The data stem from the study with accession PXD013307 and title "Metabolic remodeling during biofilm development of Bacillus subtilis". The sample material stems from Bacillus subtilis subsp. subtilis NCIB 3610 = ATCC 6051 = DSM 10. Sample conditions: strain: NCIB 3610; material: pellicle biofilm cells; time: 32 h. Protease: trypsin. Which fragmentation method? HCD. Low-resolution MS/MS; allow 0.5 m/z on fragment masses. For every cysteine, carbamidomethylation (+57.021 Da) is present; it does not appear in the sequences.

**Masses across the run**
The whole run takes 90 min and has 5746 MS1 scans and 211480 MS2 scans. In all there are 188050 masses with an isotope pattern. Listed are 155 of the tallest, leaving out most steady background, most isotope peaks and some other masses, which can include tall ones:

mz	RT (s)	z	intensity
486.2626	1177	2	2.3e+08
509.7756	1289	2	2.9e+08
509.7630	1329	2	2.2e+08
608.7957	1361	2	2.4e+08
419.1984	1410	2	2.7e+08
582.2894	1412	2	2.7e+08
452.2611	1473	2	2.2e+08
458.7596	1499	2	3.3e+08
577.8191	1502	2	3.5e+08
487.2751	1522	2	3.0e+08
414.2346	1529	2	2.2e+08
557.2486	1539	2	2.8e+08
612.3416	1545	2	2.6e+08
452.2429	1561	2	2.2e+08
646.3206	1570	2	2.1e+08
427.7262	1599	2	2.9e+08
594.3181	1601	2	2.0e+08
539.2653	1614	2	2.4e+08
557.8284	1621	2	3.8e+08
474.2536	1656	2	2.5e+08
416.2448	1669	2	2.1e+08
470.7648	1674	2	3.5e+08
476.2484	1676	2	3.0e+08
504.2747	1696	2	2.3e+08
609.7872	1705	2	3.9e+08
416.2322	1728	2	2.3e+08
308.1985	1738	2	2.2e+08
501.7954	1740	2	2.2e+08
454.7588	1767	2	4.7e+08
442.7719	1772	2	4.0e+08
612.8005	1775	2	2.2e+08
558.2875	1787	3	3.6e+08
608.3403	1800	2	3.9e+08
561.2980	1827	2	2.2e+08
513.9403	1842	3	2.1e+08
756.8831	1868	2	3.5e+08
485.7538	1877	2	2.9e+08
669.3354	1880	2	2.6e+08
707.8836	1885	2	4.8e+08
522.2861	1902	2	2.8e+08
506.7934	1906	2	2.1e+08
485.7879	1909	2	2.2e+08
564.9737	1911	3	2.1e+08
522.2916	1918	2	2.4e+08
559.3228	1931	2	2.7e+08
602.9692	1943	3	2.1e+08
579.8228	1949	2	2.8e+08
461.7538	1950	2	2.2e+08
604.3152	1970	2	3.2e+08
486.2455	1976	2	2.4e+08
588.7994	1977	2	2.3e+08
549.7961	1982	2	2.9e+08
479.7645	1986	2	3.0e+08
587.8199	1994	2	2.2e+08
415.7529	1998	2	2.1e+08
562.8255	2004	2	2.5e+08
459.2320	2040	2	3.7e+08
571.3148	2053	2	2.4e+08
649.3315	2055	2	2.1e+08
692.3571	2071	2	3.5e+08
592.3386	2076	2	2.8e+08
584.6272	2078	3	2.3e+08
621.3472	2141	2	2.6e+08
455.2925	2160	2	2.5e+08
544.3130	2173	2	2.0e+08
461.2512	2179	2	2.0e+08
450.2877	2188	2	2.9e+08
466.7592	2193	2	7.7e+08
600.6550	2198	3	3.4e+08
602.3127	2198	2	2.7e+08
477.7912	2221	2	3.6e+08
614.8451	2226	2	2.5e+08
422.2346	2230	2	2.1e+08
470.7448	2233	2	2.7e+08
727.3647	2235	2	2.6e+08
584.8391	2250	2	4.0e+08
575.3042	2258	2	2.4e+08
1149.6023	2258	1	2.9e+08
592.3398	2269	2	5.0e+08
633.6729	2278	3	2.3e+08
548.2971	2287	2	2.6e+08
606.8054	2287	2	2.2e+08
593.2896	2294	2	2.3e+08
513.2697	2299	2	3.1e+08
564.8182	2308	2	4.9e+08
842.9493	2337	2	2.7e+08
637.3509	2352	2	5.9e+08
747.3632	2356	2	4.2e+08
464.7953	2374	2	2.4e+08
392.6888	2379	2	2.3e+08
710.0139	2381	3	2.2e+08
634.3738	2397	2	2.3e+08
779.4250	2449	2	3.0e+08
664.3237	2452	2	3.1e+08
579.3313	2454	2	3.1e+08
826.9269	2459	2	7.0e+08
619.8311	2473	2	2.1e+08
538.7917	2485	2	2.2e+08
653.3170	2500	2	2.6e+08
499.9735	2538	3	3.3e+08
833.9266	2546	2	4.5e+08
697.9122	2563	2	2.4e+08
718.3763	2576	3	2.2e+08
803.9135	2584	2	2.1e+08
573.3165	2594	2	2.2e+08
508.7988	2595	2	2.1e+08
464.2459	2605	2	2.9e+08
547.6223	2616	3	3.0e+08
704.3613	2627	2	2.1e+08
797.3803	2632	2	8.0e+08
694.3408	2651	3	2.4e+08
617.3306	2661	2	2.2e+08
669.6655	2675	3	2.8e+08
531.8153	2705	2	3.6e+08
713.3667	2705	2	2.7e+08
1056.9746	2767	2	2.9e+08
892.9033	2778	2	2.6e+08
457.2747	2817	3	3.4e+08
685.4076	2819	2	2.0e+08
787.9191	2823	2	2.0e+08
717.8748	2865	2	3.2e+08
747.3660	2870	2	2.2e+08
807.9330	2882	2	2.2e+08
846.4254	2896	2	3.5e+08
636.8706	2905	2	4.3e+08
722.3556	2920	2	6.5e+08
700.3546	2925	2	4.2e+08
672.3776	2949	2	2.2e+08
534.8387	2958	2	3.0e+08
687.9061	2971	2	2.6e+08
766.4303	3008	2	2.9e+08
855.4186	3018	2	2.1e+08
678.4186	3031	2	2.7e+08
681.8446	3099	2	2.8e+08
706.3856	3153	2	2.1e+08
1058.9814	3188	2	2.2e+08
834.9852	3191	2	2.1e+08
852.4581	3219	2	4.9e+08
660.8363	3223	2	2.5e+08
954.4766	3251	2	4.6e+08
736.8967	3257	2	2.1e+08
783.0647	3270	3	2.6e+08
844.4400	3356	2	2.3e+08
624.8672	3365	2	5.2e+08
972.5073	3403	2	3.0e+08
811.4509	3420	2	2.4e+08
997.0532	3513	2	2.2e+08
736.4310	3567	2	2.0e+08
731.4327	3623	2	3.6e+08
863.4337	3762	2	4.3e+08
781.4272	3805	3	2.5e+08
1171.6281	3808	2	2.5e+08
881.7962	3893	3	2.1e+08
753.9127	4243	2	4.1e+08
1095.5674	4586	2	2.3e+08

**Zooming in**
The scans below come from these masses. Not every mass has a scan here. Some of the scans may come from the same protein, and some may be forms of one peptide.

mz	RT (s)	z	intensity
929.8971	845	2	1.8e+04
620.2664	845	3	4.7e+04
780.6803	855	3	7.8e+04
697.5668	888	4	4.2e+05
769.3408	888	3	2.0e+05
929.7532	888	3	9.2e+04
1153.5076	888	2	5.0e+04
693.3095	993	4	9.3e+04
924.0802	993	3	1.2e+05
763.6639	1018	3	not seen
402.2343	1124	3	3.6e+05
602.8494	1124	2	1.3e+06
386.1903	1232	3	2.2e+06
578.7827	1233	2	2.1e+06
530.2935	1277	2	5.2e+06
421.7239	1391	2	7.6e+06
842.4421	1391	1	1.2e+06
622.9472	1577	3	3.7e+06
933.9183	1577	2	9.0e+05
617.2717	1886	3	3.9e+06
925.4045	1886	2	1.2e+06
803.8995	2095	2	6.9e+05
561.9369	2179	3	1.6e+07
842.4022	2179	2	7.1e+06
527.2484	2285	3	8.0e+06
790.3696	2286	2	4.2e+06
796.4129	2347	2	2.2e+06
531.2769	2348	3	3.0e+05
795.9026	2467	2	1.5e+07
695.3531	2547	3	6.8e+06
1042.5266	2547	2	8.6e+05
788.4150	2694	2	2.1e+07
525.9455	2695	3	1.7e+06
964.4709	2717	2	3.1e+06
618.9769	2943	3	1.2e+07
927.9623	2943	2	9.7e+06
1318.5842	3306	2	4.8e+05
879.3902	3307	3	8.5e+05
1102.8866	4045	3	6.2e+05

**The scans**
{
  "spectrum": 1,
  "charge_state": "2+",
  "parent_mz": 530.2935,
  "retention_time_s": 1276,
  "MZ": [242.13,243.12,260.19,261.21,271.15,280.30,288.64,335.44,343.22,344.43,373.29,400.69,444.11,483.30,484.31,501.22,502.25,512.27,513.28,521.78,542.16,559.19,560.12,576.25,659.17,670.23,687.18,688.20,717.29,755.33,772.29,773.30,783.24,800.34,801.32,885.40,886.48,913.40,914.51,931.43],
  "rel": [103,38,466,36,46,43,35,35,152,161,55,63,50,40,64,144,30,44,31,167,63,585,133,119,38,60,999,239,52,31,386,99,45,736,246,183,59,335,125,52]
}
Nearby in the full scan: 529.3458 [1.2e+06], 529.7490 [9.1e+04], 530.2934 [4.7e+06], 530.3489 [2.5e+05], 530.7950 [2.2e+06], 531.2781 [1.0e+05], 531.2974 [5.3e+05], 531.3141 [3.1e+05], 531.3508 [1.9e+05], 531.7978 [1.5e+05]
Proposed sequence: RADTDQILK [0.99]
Source protein: Alkaline phosphatase D (phoD, P42251)
Assignments: 242.13 is y2-H2O, 260.19 is y2, 343.22 is b3, 344.43 is b6++, 373.29 is y3, 444.11 is b4, 483.30 is y4-H2O, 484.31 is y4-NH3, 501.22 is y4, 502.25 is y4 iso1, 542.16 is b5-NH3, 559.19 is b5, 560.12 is b5 iso1, 659.17 is a6, 670.23 is b6-NH3, 687.18 is b6, 688.20 is b6 iso1, 717.29 is y6, 783.24 is b7-NH3, 800.34 is b7, 801.32 is b7 iso1, 885.40 is y8-H2O or a8, 913.40 is b8, 914.51 is b8 iso1

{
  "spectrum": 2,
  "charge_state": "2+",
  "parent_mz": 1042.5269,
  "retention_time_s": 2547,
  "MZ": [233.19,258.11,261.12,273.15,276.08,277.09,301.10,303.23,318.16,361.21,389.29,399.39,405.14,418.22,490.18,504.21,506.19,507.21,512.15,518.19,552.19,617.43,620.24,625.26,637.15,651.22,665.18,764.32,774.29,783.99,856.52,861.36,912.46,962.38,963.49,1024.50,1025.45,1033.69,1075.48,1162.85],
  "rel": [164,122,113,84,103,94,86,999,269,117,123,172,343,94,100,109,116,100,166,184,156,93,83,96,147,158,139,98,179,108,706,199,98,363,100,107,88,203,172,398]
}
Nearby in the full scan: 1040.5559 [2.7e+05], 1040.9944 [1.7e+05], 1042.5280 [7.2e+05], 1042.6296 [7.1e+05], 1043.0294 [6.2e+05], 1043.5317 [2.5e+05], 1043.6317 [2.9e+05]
Proposed sequence: IFGAEFVGTSITSGGNGADKR [0.99]
Source protein: Alkaline phosphatase D (phoD, P42251)
Assignments: 233.19 is a2, 261.12 is b2, 303.23 is y2, 318.16 is b3, 361.21 is a4, 389.29 is b4, 418.22 is y3, 490.18 is a5, 518.19 is b5, 665.18 is b6, 764.32 is b7, 774.29 is y8, 783.99 is y16++, 861.36 is y9, 912.46 is y19++, 962.38 is y10, 963.49 is y10 iso1, 1033.69 is precursor-H2O++, 1075.48 is y11

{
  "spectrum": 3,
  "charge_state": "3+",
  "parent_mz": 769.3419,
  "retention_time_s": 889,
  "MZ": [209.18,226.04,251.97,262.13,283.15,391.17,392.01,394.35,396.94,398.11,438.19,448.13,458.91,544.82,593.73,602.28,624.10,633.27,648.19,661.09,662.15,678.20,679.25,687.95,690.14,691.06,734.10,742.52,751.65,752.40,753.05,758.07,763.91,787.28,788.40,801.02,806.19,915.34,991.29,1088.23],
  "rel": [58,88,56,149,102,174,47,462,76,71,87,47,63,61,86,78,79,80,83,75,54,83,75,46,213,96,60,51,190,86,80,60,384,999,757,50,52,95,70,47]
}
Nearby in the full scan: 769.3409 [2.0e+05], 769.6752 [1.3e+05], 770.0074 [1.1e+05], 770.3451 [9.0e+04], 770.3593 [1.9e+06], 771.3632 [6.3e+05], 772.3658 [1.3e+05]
Proposed sequence: QYRDDQANNDGNKPPSDESR [0.99]
Source protein: Alkaline phosphatase D (phoD, P42251)
Assignments: 262.13 is y2, 391.17 is y3, 392.01 is y3 iso1, 394.35 is y7++, 448.13 is b3, 678.20 is b5, 690.14 is y6, 691.06 is y6 iso1, 751.65 is b13-H2O++ or b13-NH3++, 787.28 is y7, 806.19 is b6, 915.34 is y8, 991.29 is b8

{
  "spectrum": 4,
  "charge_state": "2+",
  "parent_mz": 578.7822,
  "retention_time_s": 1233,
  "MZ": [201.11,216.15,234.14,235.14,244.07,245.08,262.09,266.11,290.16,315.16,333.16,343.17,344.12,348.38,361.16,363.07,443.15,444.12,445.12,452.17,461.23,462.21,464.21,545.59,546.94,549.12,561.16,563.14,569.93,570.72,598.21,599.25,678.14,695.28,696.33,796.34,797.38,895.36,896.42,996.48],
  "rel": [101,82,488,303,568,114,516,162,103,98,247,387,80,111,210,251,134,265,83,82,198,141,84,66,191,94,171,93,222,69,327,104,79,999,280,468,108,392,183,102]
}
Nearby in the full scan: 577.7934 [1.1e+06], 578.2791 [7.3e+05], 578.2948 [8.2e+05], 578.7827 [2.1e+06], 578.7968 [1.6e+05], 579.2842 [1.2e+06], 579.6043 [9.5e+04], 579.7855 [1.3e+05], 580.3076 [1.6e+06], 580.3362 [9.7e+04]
Proposed sequence: CTVTPHQWK [0.99]
Source protein: Alkaline phosphatase D (phoD, P42251)
Assignments: 234.14 is a2, 244.07 is b2-H2O, 262.09 is b2, 315.16 is y2-H2O, 333.16 is y2 or a3, 343.17 is b3-H2O, 348.38 is y5++, 361.16 is b3, 443.15 is y3-H2O, 444.12 is b4-H2O or y3-NH3, 461.23 is y3, 462.21 is b4, 569.93 is precursor-H2O++, 598.21 is y4, 599.25 is y4 iso1, 678.14 is b6-H2O, 695.28 is y5, 696.33 is b6, 796.34 is y6, 797.38 is y6 iso1, 895.36 is y7, 896.42 is y7 iso1, 996.48 is y8

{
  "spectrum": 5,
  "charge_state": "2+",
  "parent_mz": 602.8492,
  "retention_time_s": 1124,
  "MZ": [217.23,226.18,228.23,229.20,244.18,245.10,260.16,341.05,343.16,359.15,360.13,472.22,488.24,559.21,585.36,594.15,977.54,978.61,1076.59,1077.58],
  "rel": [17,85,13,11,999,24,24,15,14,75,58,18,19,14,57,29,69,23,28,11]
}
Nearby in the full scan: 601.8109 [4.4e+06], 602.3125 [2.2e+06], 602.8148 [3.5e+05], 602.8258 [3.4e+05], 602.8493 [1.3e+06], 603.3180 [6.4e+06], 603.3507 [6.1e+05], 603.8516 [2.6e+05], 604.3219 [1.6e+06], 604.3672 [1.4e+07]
Proposed sequence: KVSSTTIQGGVK [0.90]
Source protein: Alkaline phosphatase D (phoD, P42251)
Assignments: 343.16 is y4-NH3, 359.15 is b7++, 488.24 is y5, 977.54 is y10, 978.61 is y10 iso1, 1076.59 is y11, 1077.58 is y11 iso1

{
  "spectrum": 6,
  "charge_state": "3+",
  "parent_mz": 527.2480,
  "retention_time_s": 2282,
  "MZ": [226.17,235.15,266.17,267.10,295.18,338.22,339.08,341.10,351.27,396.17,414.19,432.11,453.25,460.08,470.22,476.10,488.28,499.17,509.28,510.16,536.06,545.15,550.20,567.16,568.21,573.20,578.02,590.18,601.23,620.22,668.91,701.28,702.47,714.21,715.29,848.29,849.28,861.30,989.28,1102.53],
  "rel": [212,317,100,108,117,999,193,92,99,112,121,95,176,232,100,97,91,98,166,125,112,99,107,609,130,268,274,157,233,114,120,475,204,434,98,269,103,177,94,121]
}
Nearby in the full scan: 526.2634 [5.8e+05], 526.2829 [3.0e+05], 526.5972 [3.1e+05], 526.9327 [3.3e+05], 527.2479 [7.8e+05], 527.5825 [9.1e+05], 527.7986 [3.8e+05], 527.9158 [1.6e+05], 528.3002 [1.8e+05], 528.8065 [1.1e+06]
Proposed sequence: ENPHIQFFNDYR [0.99]
Source protein: Alkaline phosphatase D (phoD, P42251)
Assignments: 338.22 is y2, 341.10 is b3, 351.27 is b6-H2O++, 414.19 is y9+++, 453.25 is y3, 460.08 is b4-H2O, 550.20 is y4-NH3, 567.16 is y4, 568.21 is y4 iso1, 573.20 is b5-H2O, 620.22 is y9++, 668.91 is y10++, 701.28 is b6-H2O, 702.47 is b6-H2O iso1, 714.21 is y5, 715.29 is y5 iso1, 861.30 is y6, 989.28 is y7, 1102.53 is y8

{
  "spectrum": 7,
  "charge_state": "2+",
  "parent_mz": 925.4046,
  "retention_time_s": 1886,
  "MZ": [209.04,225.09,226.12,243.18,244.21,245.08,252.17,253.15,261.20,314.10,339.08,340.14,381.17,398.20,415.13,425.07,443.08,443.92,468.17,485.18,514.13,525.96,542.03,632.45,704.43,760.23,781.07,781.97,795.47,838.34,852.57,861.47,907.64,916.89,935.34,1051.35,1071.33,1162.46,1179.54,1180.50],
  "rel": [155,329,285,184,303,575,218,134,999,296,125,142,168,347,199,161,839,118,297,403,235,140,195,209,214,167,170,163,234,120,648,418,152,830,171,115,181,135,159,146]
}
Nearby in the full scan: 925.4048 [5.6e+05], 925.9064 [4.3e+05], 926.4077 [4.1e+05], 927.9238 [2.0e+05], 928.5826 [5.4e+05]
Proposed sequence: (-17.03)-QSDEVEEDRFFSHNK [0.99]
Source protein: Alkaline phosphatase D (phoD, P42251)
Assignments: 243.18 is y2-H2O, 261.20 is y2, 314.10 is b3, 381.17 is y3-NH3, 398.20 is y3, 415.13 is a4, 425.07 is b4-H2O, 443.08 is b4, 443.92 is b4 iso1, 468.17 is y4-NH3 or y7++, 485.18 is y4, 514.13 is a5, 525.96 is y8++, 542.03 is b5, 632.45 is y5, 704.43 is y11++, 795.47 is b13++, 852.57 is b14++, 935.34 is y7, 1071.33 is b9, 1162.46 is y9-NH3, 1179.54 is y9, 1180.50 is y9 iso1

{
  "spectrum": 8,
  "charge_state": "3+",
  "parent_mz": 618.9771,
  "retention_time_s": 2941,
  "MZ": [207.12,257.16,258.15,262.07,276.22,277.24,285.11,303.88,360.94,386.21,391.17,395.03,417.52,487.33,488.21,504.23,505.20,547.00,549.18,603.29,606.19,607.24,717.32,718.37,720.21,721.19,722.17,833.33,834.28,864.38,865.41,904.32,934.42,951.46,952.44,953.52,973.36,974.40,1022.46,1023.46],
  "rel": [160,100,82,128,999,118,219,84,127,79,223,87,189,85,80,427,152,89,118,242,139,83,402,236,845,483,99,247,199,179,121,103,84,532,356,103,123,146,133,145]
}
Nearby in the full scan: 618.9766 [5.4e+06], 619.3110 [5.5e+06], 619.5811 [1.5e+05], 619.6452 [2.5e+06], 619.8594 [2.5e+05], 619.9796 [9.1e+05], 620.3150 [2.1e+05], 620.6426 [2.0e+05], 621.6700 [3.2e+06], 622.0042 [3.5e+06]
Proposed sequence: HFTYGNLASFNVLDTR [0.99]
Source protein: Alkaline phosphatase D (phoD, P42251)
Assignments: 257.16 is a2, 276.22 is y2, 285.11 is b2, 386.21 is b3, 391.17 is y3, 504.23 is y4, 505.20 is y4 iso1, 549.18 is b4, 603.29 is y5, 606.19 is b5, 717.32 is y6, 718.37 is y6 iso1, 720.21 is b6, 721.19 is b6 iso1, 833.33 is b7, 864.38 is y7, 865.41 is y7 iso1, 904.32 is b8, 934.42 is y8-NH3, 951.46 is y8, 952.44 is y8 iso1, 973.36 is b9-H2O, 974.40 is b9-NH3, 1022.46 is y9

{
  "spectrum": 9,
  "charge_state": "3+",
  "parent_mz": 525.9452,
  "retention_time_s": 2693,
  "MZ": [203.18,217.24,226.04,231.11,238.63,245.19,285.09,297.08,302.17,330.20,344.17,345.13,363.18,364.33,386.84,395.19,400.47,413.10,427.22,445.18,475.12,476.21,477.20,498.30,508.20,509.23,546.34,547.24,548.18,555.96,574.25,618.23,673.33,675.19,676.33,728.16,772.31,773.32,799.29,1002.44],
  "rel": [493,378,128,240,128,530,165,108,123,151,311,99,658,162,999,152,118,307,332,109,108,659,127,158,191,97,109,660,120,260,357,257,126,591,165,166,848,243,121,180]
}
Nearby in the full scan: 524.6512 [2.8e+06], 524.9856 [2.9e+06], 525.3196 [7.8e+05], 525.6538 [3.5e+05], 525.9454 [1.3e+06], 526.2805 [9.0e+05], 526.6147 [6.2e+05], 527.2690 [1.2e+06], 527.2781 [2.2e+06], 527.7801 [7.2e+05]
Proposed sequence: VMPFVTEPGAAISTR [0.99]
Source protein: Alkaline phosphatase D (phoD, P42251)
Assignments: 203.18 is a2, 231.11 is b2, 363.18 is y3, 364.33 is y3 iso1, 386.84 is y8++, 475.12 is b4, 476.21 is y4, 477.20 is y4 iso1, 547.24 is y5, 548.18 is y5 iso1, 574.25 is b5, 618.23 is y6, 673.33 is y13++, 675.19 is b6 or y7, 772.31 is y8, 773.32 is y8 iso1, 1002.44 is y10

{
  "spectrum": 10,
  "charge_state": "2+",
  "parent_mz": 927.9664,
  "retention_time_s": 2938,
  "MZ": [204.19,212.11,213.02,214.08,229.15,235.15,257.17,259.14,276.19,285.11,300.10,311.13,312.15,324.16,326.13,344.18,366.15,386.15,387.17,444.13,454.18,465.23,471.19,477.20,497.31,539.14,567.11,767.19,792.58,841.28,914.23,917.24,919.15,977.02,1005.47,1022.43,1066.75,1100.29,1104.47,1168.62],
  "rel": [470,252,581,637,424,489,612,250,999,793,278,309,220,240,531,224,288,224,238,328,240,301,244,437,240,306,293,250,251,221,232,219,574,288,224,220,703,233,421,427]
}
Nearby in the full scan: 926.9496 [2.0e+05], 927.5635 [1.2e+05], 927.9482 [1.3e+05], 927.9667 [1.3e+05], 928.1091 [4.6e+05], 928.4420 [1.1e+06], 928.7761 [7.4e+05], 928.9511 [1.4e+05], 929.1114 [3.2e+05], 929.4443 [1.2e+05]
Same neutral mass as scan 8, at another charge and at about the same time. The peaks in common include scan 8's b2, b3, y2 and y9.
Proposed sequence: HFTYGNLASFNVLDTR [0.90]
Source protein: Alkaline phosphatase D (phoD, P42251)
Assignments: 257.17 is a2, 259.14 is y2-NH3, 276.19 is y2, 285.11 is b2, 386.15 is b3, 919.15 is precursor-H2O++, 1005.47 is y9-NH3, 1022.43 is y9

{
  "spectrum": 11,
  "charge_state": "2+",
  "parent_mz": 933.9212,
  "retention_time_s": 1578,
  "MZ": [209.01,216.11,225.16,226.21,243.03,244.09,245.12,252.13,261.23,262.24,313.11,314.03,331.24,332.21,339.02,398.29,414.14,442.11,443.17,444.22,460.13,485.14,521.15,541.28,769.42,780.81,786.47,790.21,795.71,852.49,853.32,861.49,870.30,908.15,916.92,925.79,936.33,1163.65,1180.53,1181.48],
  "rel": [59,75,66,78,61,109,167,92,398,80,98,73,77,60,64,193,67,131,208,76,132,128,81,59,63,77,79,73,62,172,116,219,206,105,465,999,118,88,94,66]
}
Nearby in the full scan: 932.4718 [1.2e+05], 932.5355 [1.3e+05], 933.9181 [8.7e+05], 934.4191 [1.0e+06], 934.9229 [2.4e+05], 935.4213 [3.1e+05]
Compared with scan 7, the neutral mass is about 17.03 Da heavier. The peaks in common include that scan's y2, y3 and y4. Shifted by that mass: that scan's b3 to 331.24, b4 to 460.13.
Proposed sequence: QSDEVEEDRFFSHNK [0.99]
Source protein: Alkaline phosphatase D (phoD, P42251)
Assignments: 216.11 is b2, 243.03 is y2-H2O, 244.09 is y2-NH3, 261.23 is y2, 313.11 is b3-H2O, 331.24 is b3, 398.29 is y3, 442.11 is b4-H2O, 443.17 is b4-NH3, 444.22 is b4-NH3 iso1, 460.13 is b4, 485.14 is y4, 541.28 is b5-H2O, 870.30 is y14++, 925.79 is precursor-NH3++

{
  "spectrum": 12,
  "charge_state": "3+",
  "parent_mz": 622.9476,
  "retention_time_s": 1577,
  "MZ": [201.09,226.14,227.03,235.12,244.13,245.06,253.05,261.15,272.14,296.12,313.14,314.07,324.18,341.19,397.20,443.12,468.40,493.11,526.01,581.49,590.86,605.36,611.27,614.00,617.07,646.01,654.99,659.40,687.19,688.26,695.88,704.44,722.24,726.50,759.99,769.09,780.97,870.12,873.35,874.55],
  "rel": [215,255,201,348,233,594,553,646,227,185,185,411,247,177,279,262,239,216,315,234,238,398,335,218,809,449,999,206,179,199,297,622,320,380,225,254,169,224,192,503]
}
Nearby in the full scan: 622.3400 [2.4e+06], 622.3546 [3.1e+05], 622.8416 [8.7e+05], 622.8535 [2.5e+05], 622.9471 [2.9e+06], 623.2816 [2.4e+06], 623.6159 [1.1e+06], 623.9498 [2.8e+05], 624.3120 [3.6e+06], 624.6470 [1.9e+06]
Compared with scan 7, the neutral mass is about 17.03 Da heavier. Recurring here: scan 7's y2, y8++ and y11++.
Proposed sequence: QSDEVEEDRFFSHNK [0.99]
Source protein: Alkaline phosphatase D (phoD, P42251)
Assignments: 244.13 is y2-NH3, 261.15 is y2, 313.14 is b3-H2O, 443.12 is b4-NH3, 468.40 is y7++, 526.01 is y8++, 581.49 is y9-H2O++, 617.07 is precursor-H2O+++, 654.99 is y10++, 688.26 is b6, 704.44 is y11++, 726.50 is b12-H2O++, 759.99 is y12-H2O++, 769.09 is y12++, 870.12 is y14++

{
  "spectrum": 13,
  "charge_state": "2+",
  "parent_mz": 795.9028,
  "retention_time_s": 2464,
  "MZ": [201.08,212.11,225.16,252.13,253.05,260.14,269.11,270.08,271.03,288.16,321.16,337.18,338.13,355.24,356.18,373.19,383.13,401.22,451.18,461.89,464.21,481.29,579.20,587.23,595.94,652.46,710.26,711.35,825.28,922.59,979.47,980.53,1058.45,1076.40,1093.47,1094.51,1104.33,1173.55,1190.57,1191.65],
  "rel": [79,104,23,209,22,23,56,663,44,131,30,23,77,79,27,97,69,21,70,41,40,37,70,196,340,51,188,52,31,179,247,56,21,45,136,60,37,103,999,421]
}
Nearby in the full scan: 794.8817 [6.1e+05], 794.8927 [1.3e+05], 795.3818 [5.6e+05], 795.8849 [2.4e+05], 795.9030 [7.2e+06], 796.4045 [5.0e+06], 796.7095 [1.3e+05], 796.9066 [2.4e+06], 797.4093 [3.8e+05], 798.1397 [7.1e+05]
Proposed sequence: ISSLPNGPDMQLYR [0.99]
Source protein: Alkaline phosphatase D (phoD, P42251)
Assignments: 201.08 is b2, 260.14 is a3, 270.08 is b3-H2O, 288.16 is b3, 321.16 is y2-NH3, 338.13 is y2, 373.19 is a4, 383.13 is b4-H2O, 401.22 is b4, 451.18 is y3, 461.89 is y7++, 579.20 is y4, 587.23 is y10-H2O++ or y10-NH3++, 595.94 is y10++, 710.26 is y5, 711.35 is y5 iso1, 825.28 is y6, 922.59 is y7, 979.47 is y8, 980.53 is y8 iso1, 1076.40 is y9-NH3, 1093.47 is y9, 1094.51 is y9 iso1, 1173.55 is y10-NH3, 1190.57 is y10, 1191.65 is y10 iso1

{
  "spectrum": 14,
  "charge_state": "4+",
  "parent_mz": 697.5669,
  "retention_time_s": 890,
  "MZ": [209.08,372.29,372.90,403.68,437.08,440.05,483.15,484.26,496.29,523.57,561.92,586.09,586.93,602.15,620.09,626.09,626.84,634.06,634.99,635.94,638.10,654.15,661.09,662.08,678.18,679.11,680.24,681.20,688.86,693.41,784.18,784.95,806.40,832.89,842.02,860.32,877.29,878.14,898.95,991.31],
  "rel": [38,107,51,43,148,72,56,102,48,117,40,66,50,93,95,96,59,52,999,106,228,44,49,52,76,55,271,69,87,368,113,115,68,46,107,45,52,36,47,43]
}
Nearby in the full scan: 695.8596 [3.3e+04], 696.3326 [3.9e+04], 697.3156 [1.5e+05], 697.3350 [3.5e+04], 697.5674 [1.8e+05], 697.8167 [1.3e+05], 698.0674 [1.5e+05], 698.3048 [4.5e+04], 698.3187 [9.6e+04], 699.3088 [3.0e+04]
Compared with scan 3, this peptide measures about 481.23 Da heavier. Shared peaks include scan 3's b5 and b6. Shifted by that mass, divided by the ion's charge: that scan's y7++ to 634.99 (y11++ here).
Proposed sequence: QYRDDQANNDGNKPPSDESRNPNR [0.90]
Source protein: Alkaline phosphatase D (phoD, P42251)
Assignments: 372.29 is y6++, 403.68 is b6++, 437.08 is y7++, 483.15 is y4-NH3, 496.29 is b8++, 523.57 is y14+++, 634.99 is y11++, 678.18 is b5, 693.41 is precursor-H2O++++, 784.18 is y14++, 806.40 is b6, 842.02 is y15++, 860.32 is b7-NH3, 877.29 is b7, 878.14 is b7 iso1, 898.95 is y16++

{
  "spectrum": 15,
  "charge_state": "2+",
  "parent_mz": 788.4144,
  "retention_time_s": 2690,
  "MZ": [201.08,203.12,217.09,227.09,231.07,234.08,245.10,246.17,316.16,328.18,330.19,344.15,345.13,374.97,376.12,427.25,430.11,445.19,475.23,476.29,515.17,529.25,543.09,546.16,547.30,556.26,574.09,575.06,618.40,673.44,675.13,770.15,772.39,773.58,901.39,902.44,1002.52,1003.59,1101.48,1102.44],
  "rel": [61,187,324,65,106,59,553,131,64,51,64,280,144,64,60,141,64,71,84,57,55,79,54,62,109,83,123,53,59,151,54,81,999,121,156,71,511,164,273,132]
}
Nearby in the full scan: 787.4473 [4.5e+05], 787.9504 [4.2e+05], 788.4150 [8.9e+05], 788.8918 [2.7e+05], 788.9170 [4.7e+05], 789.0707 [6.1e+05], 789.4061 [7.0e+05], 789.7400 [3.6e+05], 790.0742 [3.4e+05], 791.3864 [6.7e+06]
Same neutral mass as scan 9, in a different charge state and at about the same time. The peaks in common include that scan's b2, b4, b5, y5, y6, y8, y10 and y13++.
Proposed sequence: VMPFVTEPGAAISTR [0.99]
Source protein: Alkaline phosphatase D (phoD, P42251)
Assignments: 203.12 is a2, 231.07 is b2, 328.18 is b3, 475.23 is b4, 529.25 is y5-H2O, 546.16 is a5, 547.30 is y5, 556.26 is b5-H2O, 574.09 is b5, 575.06 is b5 iso1, 618.40 is y6, 673.44 is y13++, 772.39 is y8, 773.58 is y8 iso1, 901.39 is y9 or b8, 1002.52 is y10, 1003.59 is y10 iso1, 1101.48 is y11, 1102.44 is y11 iso1

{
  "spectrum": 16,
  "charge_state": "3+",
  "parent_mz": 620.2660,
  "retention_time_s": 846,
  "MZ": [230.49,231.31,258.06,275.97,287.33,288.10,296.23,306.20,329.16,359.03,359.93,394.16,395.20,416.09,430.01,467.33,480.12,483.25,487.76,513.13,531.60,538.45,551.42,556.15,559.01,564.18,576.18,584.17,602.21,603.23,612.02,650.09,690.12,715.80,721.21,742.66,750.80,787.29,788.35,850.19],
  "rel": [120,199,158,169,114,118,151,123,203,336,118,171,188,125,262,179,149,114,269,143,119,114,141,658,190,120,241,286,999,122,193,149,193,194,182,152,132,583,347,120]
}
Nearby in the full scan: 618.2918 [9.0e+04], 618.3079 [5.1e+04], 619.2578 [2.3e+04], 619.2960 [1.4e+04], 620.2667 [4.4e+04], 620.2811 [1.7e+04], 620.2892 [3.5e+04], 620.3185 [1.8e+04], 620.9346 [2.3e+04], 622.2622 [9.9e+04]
Relative to scan 3, this peptide measures about 447.23 Da lighter. Shared peaks include scan 3's y6, y7 and y7++. Shifted by that mass: scan 3's b6 to 359.03 (b3 here).
Proposed sequence: DDQANNDGNKPPSDESR [0.90]
Source protein: Alkaline phosphatase D (phoD, P42251)
Assignments: 359.03 is b3, 359.93 is b3 iso1, 394.16 is y7++, 430.01 is b4, 690.12 is y6, 750.80 is y14++, 787.29 is y7, 788.35 is y7 iso1

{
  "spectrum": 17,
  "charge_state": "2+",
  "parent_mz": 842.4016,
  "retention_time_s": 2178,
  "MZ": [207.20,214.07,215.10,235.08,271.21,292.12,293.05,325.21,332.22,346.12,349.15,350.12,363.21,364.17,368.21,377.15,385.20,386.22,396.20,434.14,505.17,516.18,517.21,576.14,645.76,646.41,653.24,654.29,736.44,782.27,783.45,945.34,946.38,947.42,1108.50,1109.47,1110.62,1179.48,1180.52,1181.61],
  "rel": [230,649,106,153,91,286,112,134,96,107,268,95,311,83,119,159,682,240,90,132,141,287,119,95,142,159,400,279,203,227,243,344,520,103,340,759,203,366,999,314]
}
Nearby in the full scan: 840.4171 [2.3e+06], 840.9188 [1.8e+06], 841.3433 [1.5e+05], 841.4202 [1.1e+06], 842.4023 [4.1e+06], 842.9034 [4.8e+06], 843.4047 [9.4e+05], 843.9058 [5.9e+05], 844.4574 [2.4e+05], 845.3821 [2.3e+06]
Proposed sequence: AAAYQAYYEHMPLR [0.99]
Source protein: Alkaline phosphatase D (phoD, P42251)
Assignments: 214.07 is b3, 349.15 is a4, 368.21 is y3-NH3, 377.15 is b4, 385.20 is y3, 386.22 is y3 iso1, 505.17 is b5, 516.18 is y4, 517.21 is y4 iso1, 576.14 is b6, 653.24 is y5, 782.27 is y6, 945.34 is y7, 1108.50 is y8, 1179.48 is y9

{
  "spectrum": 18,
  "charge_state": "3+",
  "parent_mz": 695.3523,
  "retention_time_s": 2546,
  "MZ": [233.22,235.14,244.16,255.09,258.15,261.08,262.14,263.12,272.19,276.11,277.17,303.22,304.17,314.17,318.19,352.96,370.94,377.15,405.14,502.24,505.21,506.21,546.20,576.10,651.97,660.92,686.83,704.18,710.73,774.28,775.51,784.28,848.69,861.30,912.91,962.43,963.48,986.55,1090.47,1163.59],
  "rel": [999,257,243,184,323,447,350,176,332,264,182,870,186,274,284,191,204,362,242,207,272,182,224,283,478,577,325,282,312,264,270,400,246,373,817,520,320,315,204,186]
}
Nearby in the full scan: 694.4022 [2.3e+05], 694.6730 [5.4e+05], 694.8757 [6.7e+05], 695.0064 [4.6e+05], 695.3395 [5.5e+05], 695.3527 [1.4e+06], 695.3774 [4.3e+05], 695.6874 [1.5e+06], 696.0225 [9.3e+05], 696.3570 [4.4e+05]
Same neutral mass as scan 2, in a different charge state and at about the same time. Recurring here: that scan's b2, b3, y2, y8, y9, y10, y16++ and y19++.
Proposed sequence: IFGAEFVGTSITSGGNGADKR [0.99]
Source protein: Alkaline phosphatase D (phoD, P42251)
Assignments: 233.22 is a2, 261.08 is b2, 303.22 is y2, 318.19 is b3, 505.21 is b10++, 546.20 is y5, 660.92 is y14++, 710.73 is y15++, 774.28 is y8, 784.28 is y16++, 848.69 is y17++, 861.30 is y9, 912.91 is y19++, 962.43 is y10, 963.48 is y10 iso1

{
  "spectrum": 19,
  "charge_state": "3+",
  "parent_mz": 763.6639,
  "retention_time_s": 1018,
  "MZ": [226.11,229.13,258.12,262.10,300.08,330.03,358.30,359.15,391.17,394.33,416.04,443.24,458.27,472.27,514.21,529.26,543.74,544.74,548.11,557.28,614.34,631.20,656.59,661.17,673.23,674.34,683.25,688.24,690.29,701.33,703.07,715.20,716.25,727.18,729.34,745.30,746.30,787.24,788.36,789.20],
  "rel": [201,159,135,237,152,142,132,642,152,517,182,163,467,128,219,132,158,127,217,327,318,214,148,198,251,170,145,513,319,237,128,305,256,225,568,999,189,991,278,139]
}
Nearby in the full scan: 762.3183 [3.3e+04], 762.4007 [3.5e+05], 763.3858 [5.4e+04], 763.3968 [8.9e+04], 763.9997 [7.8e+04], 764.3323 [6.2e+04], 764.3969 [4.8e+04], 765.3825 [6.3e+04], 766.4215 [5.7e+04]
Relative to scan 3, the neutral mass is about 17.03 Da lighter. Recurring here: that scan's y2, y3, y6, y7 and y7++. Shifted by that mass: that scan's b5 to 661.17.
Proposed sequence: (-17.03)-QYRDDQANNDGNKPPSDESR [0.99]
Source protein: Alkaline phosphatase D (phoD, P42251)
Assignments: 258.12 is b2-NH3, 262.10 is y2, 391.17 is y3, 394.33 is y7++, 458.27 is y8++, 543.74 is y10++ or y15+++, 631.20 is b11++, 661.17 is b5, 673.23 is y6-NH3, 688.24 is b12++, 690.29 is y6, 715.20 is y13++, 787.24 is y7, 788.36 is y7 iso1

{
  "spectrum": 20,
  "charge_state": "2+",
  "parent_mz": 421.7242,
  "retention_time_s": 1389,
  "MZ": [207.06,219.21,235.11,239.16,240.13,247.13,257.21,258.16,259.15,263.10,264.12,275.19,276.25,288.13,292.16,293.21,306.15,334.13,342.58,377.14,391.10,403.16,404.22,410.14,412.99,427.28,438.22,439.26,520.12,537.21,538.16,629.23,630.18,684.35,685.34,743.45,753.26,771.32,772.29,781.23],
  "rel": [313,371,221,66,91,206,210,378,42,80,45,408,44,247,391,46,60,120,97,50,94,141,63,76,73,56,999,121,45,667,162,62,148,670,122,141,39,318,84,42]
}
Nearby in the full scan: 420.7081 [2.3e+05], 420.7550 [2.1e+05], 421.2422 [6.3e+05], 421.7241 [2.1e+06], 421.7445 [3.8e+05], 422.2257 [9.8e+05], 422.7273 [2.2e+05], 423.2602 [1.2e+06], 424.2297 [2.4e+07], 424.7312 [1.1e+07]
Proposed sequence: ASFVYQK [0.99]
Source protein: Alkaline phosphatase D (phoD, P42251)
Assignments: 257.21 is y2-H2O, 258.16 is y2-NH3, 275.19 is y2, 288.13 is b3-H2O, 306.15 is b3, 342.58 is y5++, 438.22 is y3, 439.26 is y3 iso1, 537.21 is y4, 538.16 is y4 iso1, 684.35 is y5, 685.34 is y5 iso1, 771.32 is y6, 772.29 is y6 iso1

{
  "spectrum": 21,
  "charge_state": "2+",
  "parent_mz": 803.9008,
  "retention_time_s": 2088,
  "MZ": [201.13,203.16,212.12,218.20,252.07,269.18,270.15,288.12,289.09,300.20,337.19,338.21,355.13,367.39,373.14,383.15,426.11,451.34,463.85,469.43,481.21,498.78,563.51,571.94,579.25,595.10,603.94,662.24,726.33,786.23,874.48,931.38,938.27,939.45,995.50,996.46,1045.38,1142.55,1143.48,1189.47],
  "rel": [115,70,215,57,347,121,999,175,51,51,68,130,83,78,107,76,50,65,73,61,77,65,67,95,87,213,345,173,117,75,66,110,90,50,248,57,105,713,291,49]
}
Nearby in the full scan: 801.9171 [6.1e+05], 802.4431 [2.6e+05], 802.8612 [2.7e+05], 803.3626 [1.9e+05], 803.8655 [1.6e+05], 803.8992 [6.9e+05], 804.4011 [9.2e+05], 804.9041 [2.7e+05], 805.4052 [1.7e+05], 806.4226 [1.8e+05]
Compared with scan 13, this peptide measures about 16.00 Da heavier. Shared peaks include scan 13's b2, b3, y2, y3 and y4. Shifted by that mass, divided by the ion's charge: scan 13's y5 to 726.33, y7 to 938.27, y8 to 995.50, y10++ to 603.94.
Proposed sequence: ISSLPNGPDM(+15.99)QLYR [0.99]
Source protein: Alkaline phosphatase D (phoD, P42251)
Assignments: 201.13 is b2, 270.15 is b3-H2O, 288.12 is b3, 338.21 is y2, 373.14 is a4, 383.15 is b4-H2O, 451.34 is y3, 481.21 is b5-NH3, 579.25 is y4, 595.10 is b6-NH3 or y10-H2O++, 603.94 is y10++, 726.33 is y5, 938.27 is y7, 939.45 is y7 iso1, 995.50 is y8, 996.46 is y8 iso1, 1189.47 is y10-NH3

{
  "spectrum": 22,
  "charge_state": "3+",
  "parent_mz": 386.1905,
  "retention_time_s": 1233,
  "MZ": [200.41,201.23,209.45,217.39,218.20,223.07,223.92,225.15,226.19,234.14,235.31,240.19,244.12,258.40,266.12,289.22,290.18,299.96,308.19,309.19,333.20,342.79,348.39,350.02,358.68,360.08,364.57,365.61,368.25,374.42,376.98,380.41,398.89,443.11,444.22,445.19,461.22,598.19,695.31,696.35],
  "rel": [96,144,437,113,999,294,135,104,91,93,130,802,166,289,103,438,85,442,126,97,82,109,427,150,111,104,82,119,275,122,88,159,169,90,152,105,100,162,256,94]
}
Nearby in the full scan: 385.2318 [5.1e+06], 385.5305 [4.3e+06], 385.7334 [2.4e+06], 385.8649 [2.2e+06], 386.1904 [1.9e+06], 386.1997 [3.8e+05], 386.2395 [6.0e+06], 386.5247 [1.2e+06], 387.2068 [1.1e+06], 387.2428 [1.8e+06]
Same neutral mass as scan 4, in a different charge state and at about the same time. Recurring here: scan 4's y3, y4, y5 and y5++.
Proposed sequence: CTVTPHQWK [0.99]
Source protein: Alkaline phosphatase D (phoD, P42251)
Assignments: 234.14 is a2, 244.12 is b2-H2O, 299.96 is y4++, 333.20 is y2 or a3, 348.39 is y5++, 380.41 is precursor-H2O+++, 398.89 is y6++, 444.22 is y3-NH3 or b4-H2O, 461.22 is y3, 598.19 is y4, 695.31 is y5

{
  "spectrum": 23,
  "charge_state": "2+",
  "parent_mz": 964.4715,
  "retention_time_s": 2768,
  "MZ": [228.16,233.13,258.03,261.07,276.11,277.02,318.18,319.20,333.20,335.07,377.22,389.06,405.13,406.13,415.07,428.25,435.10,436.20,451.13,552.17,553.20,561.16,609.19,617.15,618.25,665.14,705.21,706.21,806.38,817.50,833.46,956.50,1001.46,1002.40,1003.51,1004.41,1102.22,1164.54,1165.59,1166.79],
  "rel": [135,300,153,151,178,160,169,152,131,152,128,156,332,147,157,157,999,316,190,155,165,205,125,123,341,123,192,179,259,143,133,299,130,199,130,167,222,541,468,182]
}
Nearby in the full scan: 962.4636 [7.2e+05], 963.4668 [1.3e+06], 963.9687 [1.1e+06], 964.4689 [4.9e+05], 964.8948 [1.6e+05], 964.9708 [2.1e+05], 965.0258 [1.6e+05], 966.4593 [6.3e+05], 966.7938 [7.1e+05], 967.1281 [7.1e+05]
Relative to scan 18, this peptide measures about 156.11 Da lighter. Recurring here: that scan's b2 and b3. Shifted by that mass: that scan's y8 to 618.25 (y7 here), y9 to 705.21 (y8 here), y10 to 806.38 (y9 here).
Proposed sequence: IFGAEFVGTSITSGGNGADK [0.99]
Source protein: Alkaline phosphatase D (phoD, P42251)
Assignments: 233.13 is a2, 261.07 is b2, 318.18 is b3, 333.20 is y3, 389.06 is b4, 561.16 is y6, 618.25 is y7, 705.21 is y8, 806.38 is y9, 1164.54 is y13, 1165.59 is y13 iso1

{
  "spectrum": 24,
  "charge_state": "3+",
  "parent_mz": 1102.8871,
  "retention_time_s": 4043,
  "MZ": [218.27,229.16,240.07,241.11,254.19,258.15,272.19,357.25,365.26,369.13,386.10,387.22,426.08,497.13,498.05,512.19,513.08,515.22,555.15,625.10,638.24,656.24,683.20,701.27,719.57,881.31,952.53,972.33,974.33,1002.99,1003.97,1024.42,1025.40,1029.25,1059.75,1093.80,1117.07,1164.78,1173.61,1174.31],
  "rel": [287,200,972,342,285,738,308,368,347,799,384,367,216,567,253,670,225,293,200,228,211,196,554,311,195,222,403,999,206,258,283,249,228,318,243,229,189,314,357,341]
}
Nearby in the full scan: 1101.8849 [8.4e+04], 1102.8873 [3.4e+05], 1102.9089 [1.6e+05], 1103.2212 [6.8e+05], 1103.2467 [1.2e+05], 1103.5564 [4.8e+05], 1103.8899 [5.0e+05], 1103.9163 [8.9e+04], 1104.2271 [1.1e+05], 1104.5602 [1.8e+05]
Proposed sequence: EQEQWLFNNLGSSTAHWNVLAQQIFFAK [0.99]
Source protein: Alkaline phosphatase D (phoD, P42251)
Assignments: 218.27 is y2, 258.15 is b2, 365.26 is y3, 369.13 is b3-H2O, 512.19 is y4, 513.08 is y4 iso1, 515.22 is b4, 701.27 is b5, 952.53 is y8, 974.33 is y25+++ or y17++, 1002.99 is y18++, 1059.75 is y19++, 1117.07 is y20++, 1164.78 is y10, 1173.61 is y21++

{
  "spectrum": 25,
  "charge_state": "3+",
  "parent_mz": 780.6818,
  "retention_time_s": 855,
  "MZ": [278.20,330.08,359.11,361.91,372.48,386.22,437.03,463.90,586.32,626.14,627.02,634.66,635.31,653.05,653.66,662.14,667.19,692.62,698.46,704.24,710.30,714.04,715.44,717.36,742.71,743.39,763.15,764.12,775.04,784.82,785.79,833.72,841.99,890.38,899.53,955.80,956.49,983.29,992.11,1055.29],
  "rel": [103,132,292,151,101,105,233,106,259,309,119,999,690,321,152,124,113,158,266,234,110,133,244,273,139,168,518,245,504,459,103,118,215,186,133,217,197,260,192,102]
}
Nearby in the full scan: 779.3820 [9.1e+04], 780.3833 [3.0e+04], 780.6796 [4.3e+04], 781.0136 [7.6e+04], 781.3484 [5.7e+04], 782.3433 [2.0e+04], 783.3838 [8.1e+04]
Relative to scan 14, this peptide measures about 447.21 Da lighter. Shared peaks include scan 14's y6++, y11++ and y15++. Moved by the same mass: scan 14's b6 to 359.11 (b3 here).
Proposed sequence: DDQANNDGNKPPSDESRNPNR [0.99]
Source protein: Alkaline phosphatase D (phoD, P42251)
Assignments: 359.11 is b3, 372.48 is y6++, 386.22 is y3, 586.32 is y10++, 634.66 is y11++, 704.24 is y19+++, 743.39 is y6, 775.04 is precursor-H2O+++, 784.82 is y14++, 841.99 is y15++, 955.80 is y17++

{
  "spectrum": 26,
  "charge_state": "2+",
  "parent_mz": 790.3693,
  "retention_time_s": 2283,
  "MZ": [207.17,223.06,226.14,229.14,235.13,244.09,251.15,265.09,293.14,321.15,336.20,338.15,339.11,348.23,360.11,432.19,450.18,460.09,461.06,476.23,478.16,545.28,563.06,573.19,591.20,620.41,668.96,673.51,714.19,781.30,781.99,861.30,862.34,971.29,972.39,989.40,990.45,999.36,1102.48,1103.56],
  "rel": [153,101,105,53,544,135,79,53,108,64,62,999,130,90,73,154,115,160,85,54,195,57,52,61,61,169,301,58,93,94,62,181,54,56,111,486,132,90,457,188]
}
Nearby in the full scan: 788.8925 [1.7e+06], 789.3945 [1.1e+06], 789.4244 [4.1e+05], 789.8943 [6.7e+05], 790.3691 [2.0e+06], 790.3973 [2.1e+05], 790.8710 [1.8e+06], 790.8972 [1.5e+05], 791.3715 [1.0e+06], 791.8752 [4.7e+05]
Same neutral mass as scan 6, in a different charge state and at about the same time. Recurring here: scan 6's y2, y5, y6, y7, y8, y9++ and y10++.
Proposed sequence: ENPHIQFFNDYR [0.99]
Source protein: Alkaline phosphatase D (phoD, P42251)
Assignments: 226.14 is b2-H2O, 244.09 is b2, 321.15 is y2-NH3, 338.15 is y2, 360.11 is b6++, 450.18 is a4, 460.09 is b4-H2O, 478.16 is b4, 573.19 is b5-H2O, 591.20 is b5, 620.41 is y9++, 668.96 is y10++, 714.19 is y5, 781.30 is precursor-H2O++, 861.30 is y6, 862.34 is y6 iso1, 971.29 is y7-H2O, 972.39 is y7-NH3, 989.40 is y7, 990.45 is y7 iso1, 1102.48 is y8, 1103.56 is y8 iso1

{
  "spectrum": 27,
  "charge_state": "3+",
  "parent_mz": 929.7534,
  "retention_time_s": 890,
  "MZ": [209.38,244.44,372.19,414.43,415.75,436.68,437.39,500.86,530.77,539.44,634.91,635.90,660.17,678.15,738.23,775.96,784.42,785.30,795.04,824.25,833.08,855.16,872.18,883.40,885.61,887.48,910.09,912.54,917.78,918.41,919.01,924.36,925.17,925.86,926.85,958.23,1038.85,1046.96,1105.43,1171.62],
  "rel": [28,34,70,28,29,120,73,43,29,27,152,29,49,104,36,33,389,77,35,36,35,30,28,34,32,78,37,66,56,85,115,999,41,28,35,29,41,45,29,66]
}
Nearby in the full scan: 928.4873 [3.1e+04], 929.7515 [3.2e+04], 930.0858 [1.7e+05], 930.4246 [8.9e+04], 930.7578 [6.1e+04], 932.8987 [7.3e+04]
The same neutral mass as scan 14, in a different charge state and at about the same time. Shared peaks include that scan's b5, y6++, y7++, y11++ and y14++.
Proposed sequence: QYRDDQANNDGNKPPSDESRNPNR [0.90]
Source protein: Alkaline phosphatase D (phoD, P42251)
Assignments: 372.19 is y6++, 436.68 is y7++, 634.91 is y11++, 678.15 is b5, 784.42 is y14++, 1105.43 is b9, 1171.62 is y10

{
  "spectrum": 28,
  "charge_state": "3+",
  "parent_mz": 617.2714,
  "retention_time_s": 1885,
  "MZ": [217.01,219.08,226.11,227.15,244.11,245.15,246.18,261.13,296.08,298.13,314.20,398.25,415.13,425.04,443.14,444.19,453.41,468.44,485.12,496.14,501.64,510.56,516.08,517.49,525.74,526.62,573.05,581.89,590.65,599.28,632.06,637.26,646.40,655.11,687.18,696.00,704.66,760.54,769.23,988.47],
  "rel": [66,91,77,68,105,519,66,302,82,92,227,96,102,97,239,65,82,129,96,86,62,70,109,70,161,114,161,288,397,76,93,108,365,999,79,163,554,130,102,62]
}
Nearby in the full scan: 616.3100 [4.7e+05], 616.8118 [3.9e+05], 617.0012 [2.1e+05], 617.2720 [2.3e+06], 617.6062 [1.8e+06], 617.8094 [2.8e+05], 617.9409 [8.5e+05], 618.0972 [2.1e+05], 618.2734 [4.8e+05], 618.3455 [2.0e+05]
The same neutral mass as scan 7, at another charge and at about the same time. Recurring here: scan 7's b3, b4, y2, y3, y4, y5, y8++ and y11++.
Proposed sequence: (-17.03)-QSDEVEEDRFFSHNK [0.99]
Source protein: Alkaline phosphatase D (phoD, P42251)
Assignments: 244.11 is y2-NH3, 261.13 is y2, 296.08 is b3-H2O, 314.20 is b3, 398.25 is y3, 415.13 is a4, 425.04 is b4-H2O, 443.14 is b4, 444.19 is b4 iso1, 468.44 is y7++, 485.12 is y4, 525.74 is y8++, 590.65 is y9++, 632.06 is y5, 655.11 is y10++, 704.66 is y11++, 769.23 is y12++

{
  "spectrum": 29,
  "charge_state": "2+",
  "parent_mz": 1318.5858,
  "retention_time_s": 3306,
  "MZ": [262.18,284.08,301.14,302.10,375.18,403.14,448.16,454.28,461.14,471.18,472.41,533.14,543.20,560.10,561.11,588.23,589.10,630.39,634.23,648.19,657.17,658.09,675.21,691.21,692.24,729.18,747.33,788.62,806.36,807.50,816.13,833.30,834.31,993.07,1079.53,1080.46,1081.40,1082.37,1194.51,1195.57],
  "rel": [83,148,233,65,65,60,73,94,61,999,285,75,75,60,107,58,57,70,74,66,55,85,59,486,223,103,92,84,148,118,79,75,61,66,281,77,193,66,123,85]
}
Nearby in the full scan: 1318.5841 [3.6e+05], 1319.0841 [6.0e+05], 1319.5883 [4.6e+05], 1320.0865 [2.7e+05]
Proposed sequence: WNFGTSASPIYSMDSWDGYPAQR [0.90]
Source protein: Alkaline phosphatase D (phoD, P42251)
Assignments: 284.08 is b2-NH3, 301.14 is b2, 448.16 is b3, 454.28 is y4-NH3, 471.18 is y4, 588.23 is b5-H2O, 634.23 is y5, 675.21 is b6-H2O, 691.21 is y6, 692.24 is y6 iso1, 747.33 is b7-NH3, 788.62 is y13++, 806.36 is y7, 833.30 is b8-H2O, 1079.53 is y9, 1080.46 is y9 iso1, 1194.51 is y10, 1195.57 is y10 iso1

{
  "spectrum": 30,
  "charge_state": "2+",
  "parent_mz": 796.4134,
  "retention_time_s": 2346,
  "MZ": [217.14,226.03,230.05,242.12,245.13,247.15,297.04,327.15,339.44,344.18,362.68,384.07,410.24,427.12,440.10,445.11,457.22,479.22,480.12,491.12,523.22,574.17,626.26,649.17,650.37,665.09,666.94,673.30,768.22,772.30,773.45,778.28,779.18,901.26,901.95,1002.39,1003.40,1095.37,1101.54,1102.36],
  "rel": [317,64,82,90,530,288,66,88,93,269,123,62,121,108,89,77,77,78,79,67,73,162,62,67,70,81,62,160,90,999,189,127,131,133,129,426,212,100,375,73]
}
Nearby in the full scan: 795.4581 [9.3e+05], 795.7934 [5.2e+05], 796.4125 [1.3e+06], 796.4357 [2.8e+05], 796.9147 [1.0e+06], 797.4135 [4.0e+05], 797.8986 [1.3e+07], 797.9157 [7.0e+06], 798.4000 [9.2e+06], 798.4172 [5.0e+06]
Compared with scan 15, this peptide measures about 16.00 Da heavier. Recurring here: scan 15's y8, y10 and y11. Shifted by that mass: that scan's b2 to 247.15, b3 to 344.18, b4 to 491.12.
Proposed sequence: VM(+15.99)PFVTEPGAAISTR [0.90]
Source protein: Alkaline phosphatase D (phoD, P42251)
Assignments: 247.15 is b2, 344.18 is b3, 491.12 is b4, 673.30 is b6-H2O or y13++, 772.30 is y8, 773.45 is y8 iso1, 901.26 is y9, 1002.39 is y10, 1003.40 is y10 iso1, 1101.54 is y11, 1102.36 is y11 iso1

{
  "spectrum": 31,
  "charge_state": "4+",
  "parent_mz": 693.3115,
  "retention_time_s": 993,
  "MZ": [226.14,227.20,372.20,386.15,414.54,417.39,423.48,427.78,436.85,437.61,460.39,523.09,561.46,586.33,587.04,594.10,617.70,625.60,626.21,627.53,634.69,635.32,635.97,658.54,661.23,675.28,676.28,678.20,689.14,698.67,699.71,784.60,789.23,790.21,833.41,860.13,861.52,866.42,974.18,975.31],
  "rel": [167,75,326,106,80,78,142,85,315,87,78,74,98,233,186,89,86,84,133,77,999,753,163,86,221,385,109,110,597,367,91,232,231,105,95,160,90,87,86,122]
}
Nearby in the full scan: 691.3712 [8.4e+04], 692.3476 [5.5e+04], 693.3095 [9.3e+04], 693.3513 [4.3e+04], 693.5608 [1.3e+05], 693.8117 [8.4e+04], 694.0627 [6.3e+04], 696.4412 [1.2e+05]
Against scan 27, the neutral mass is about 17.02 Da lighter. Shared peaks include scan 27's y6++, y7++, y11++ and y14++. Shifted by that mass: that scan's b5 to 661.23.
Proposed sequence: (-17.03)-QYRDDQANNDGNKPPSDESRNPNR [0.99]
Source protein: Alkaline phosphatase D (phoD, P42251)
Assignments: 372.20 is y6++, 386.15 is y3, 436.85 is y7++, 460.39 is y12-H2O+++, 586.33 is y10++, 634.69 is y11++, 661.23 is b5, 689.14 is precursor-H2O++++, 698.67 is y12++, 784.60 is y14++, 789.23 is b6, 790.21 is b6 iso1, 860.13 is b7 or b23-H2O+++, 974.18 is b8

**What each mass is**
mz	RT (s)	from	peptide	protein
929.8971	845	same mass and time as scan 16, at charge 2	DDQANNDGNKPPSDESR	phoD
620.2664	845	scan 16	DDQANNDGNKPPSDESR	phoD
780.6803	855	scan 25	DDQANNDGNKPPSDESRNPNR	phoD
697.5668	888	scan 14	QYRDDQANNDGNKPPSDESRNPNR	phoD
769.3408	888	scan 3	QYRDDQANNDGNKPPSDESR	phoD
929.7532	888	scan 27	QYRDDQANNDGNKPPSDESRNPNR	phoD
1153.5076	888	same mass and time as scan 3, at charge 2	QYRDDQANNDGNKPPSDESR	phoD
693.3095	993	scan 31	(-17.03)-QYRDDQANNDGNKPPSDESRNPNR	phoD
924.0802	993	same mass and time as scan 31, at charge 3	(-17.03)-QYRDDQANNDGNKPPSDESRNPNR	phoD
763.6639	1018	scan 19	(-17.03)-QYRDDQANNDGNKPPSDESR	phoD
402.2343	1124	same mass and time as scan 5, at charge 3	KVSSTTIQGGVK	phoD
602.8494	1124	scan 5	KVSSTTIQGGVK	phoD
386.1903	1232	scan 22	CTVTPHQWK	phoD
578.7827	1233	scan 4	CTVTPHQWK	phoD
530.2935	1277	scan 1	RADTDQILK	phoD
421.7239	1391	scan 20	ASFVYQK	phoD
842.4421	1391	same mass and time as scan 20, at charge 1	ASFVYQK	phoD
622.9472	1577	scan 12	QSDEVEEDRFFSHNK	phoD
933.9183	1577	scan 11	QSDEVEEDRFFSHNK	phoD
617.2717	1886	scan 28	(-17.03)-QSDEVEEDRFFSHNK	phoD
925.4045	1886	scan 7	(-17.03)-QSDEVEEDRFFSHNK	phoD
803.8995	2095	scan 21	ISSLPNGPDM(+15.99)QLYR	phoD
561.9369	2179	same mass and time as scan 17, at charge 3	AAAYQAYYEHMPLR	phoD
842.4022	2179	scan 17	AAAYQAYYEHMPLR	phoD
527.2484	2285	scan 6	ENPHIQFFNDYR	phoD
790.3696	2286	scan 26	ENPHIQFFNDYR	phoD
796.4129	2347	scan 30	VM(+15.99)PFVTEPGAAISTR	phoD
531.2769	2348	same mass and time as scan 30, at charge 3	VM(+15.99)PFVTEPGAAISTR	phoD
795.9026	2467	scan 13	ISSLPNGPDMQLYR	phoD
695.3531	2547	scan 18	IFGAEFVGTSITSGGNGADKR	phoD
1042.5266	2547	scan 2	IFGAEFVGTSITSGGNGADKR	phoD
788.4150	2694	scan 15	VMPFVTEPGAAISTR	phoD
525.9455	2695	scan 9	VMPFVTEPGAAISTR	phoD
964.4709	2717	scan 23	IFGAEFVGTSITSGGNGADK	phoD
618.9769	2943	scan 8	HFTYGNLASFNVLDTR	phoD
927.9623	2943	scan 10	HFTYGNLASFNVLDTR	phoD
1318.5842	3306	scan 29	WNFGTSASPIYSMDSWDGYPAQR	phoD
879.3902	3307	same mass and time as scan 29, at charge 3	WNFGTSASPIYSMDSWDGYPAQR	phoD
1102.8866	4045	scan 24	EQEQWLFNNLGSSTAHWNVLAQQIFFAK	phoD

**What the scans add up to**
- Scans 1, 2, 3, 4, 5, 6, 7, 8, 9, 10, 11, 12, 13, 14, 15, 16, 17, 18, 19, 20, 21, 22, 23, 24, 25, 26, 27, 28, 29, 30 and 31: 18 peptides of Alkaline phosphatase D (phoD, P42251). These scans cover residues 292-359, 365-415, 456-496, 501-509, 514-535 and 542-568 of its 583 residues.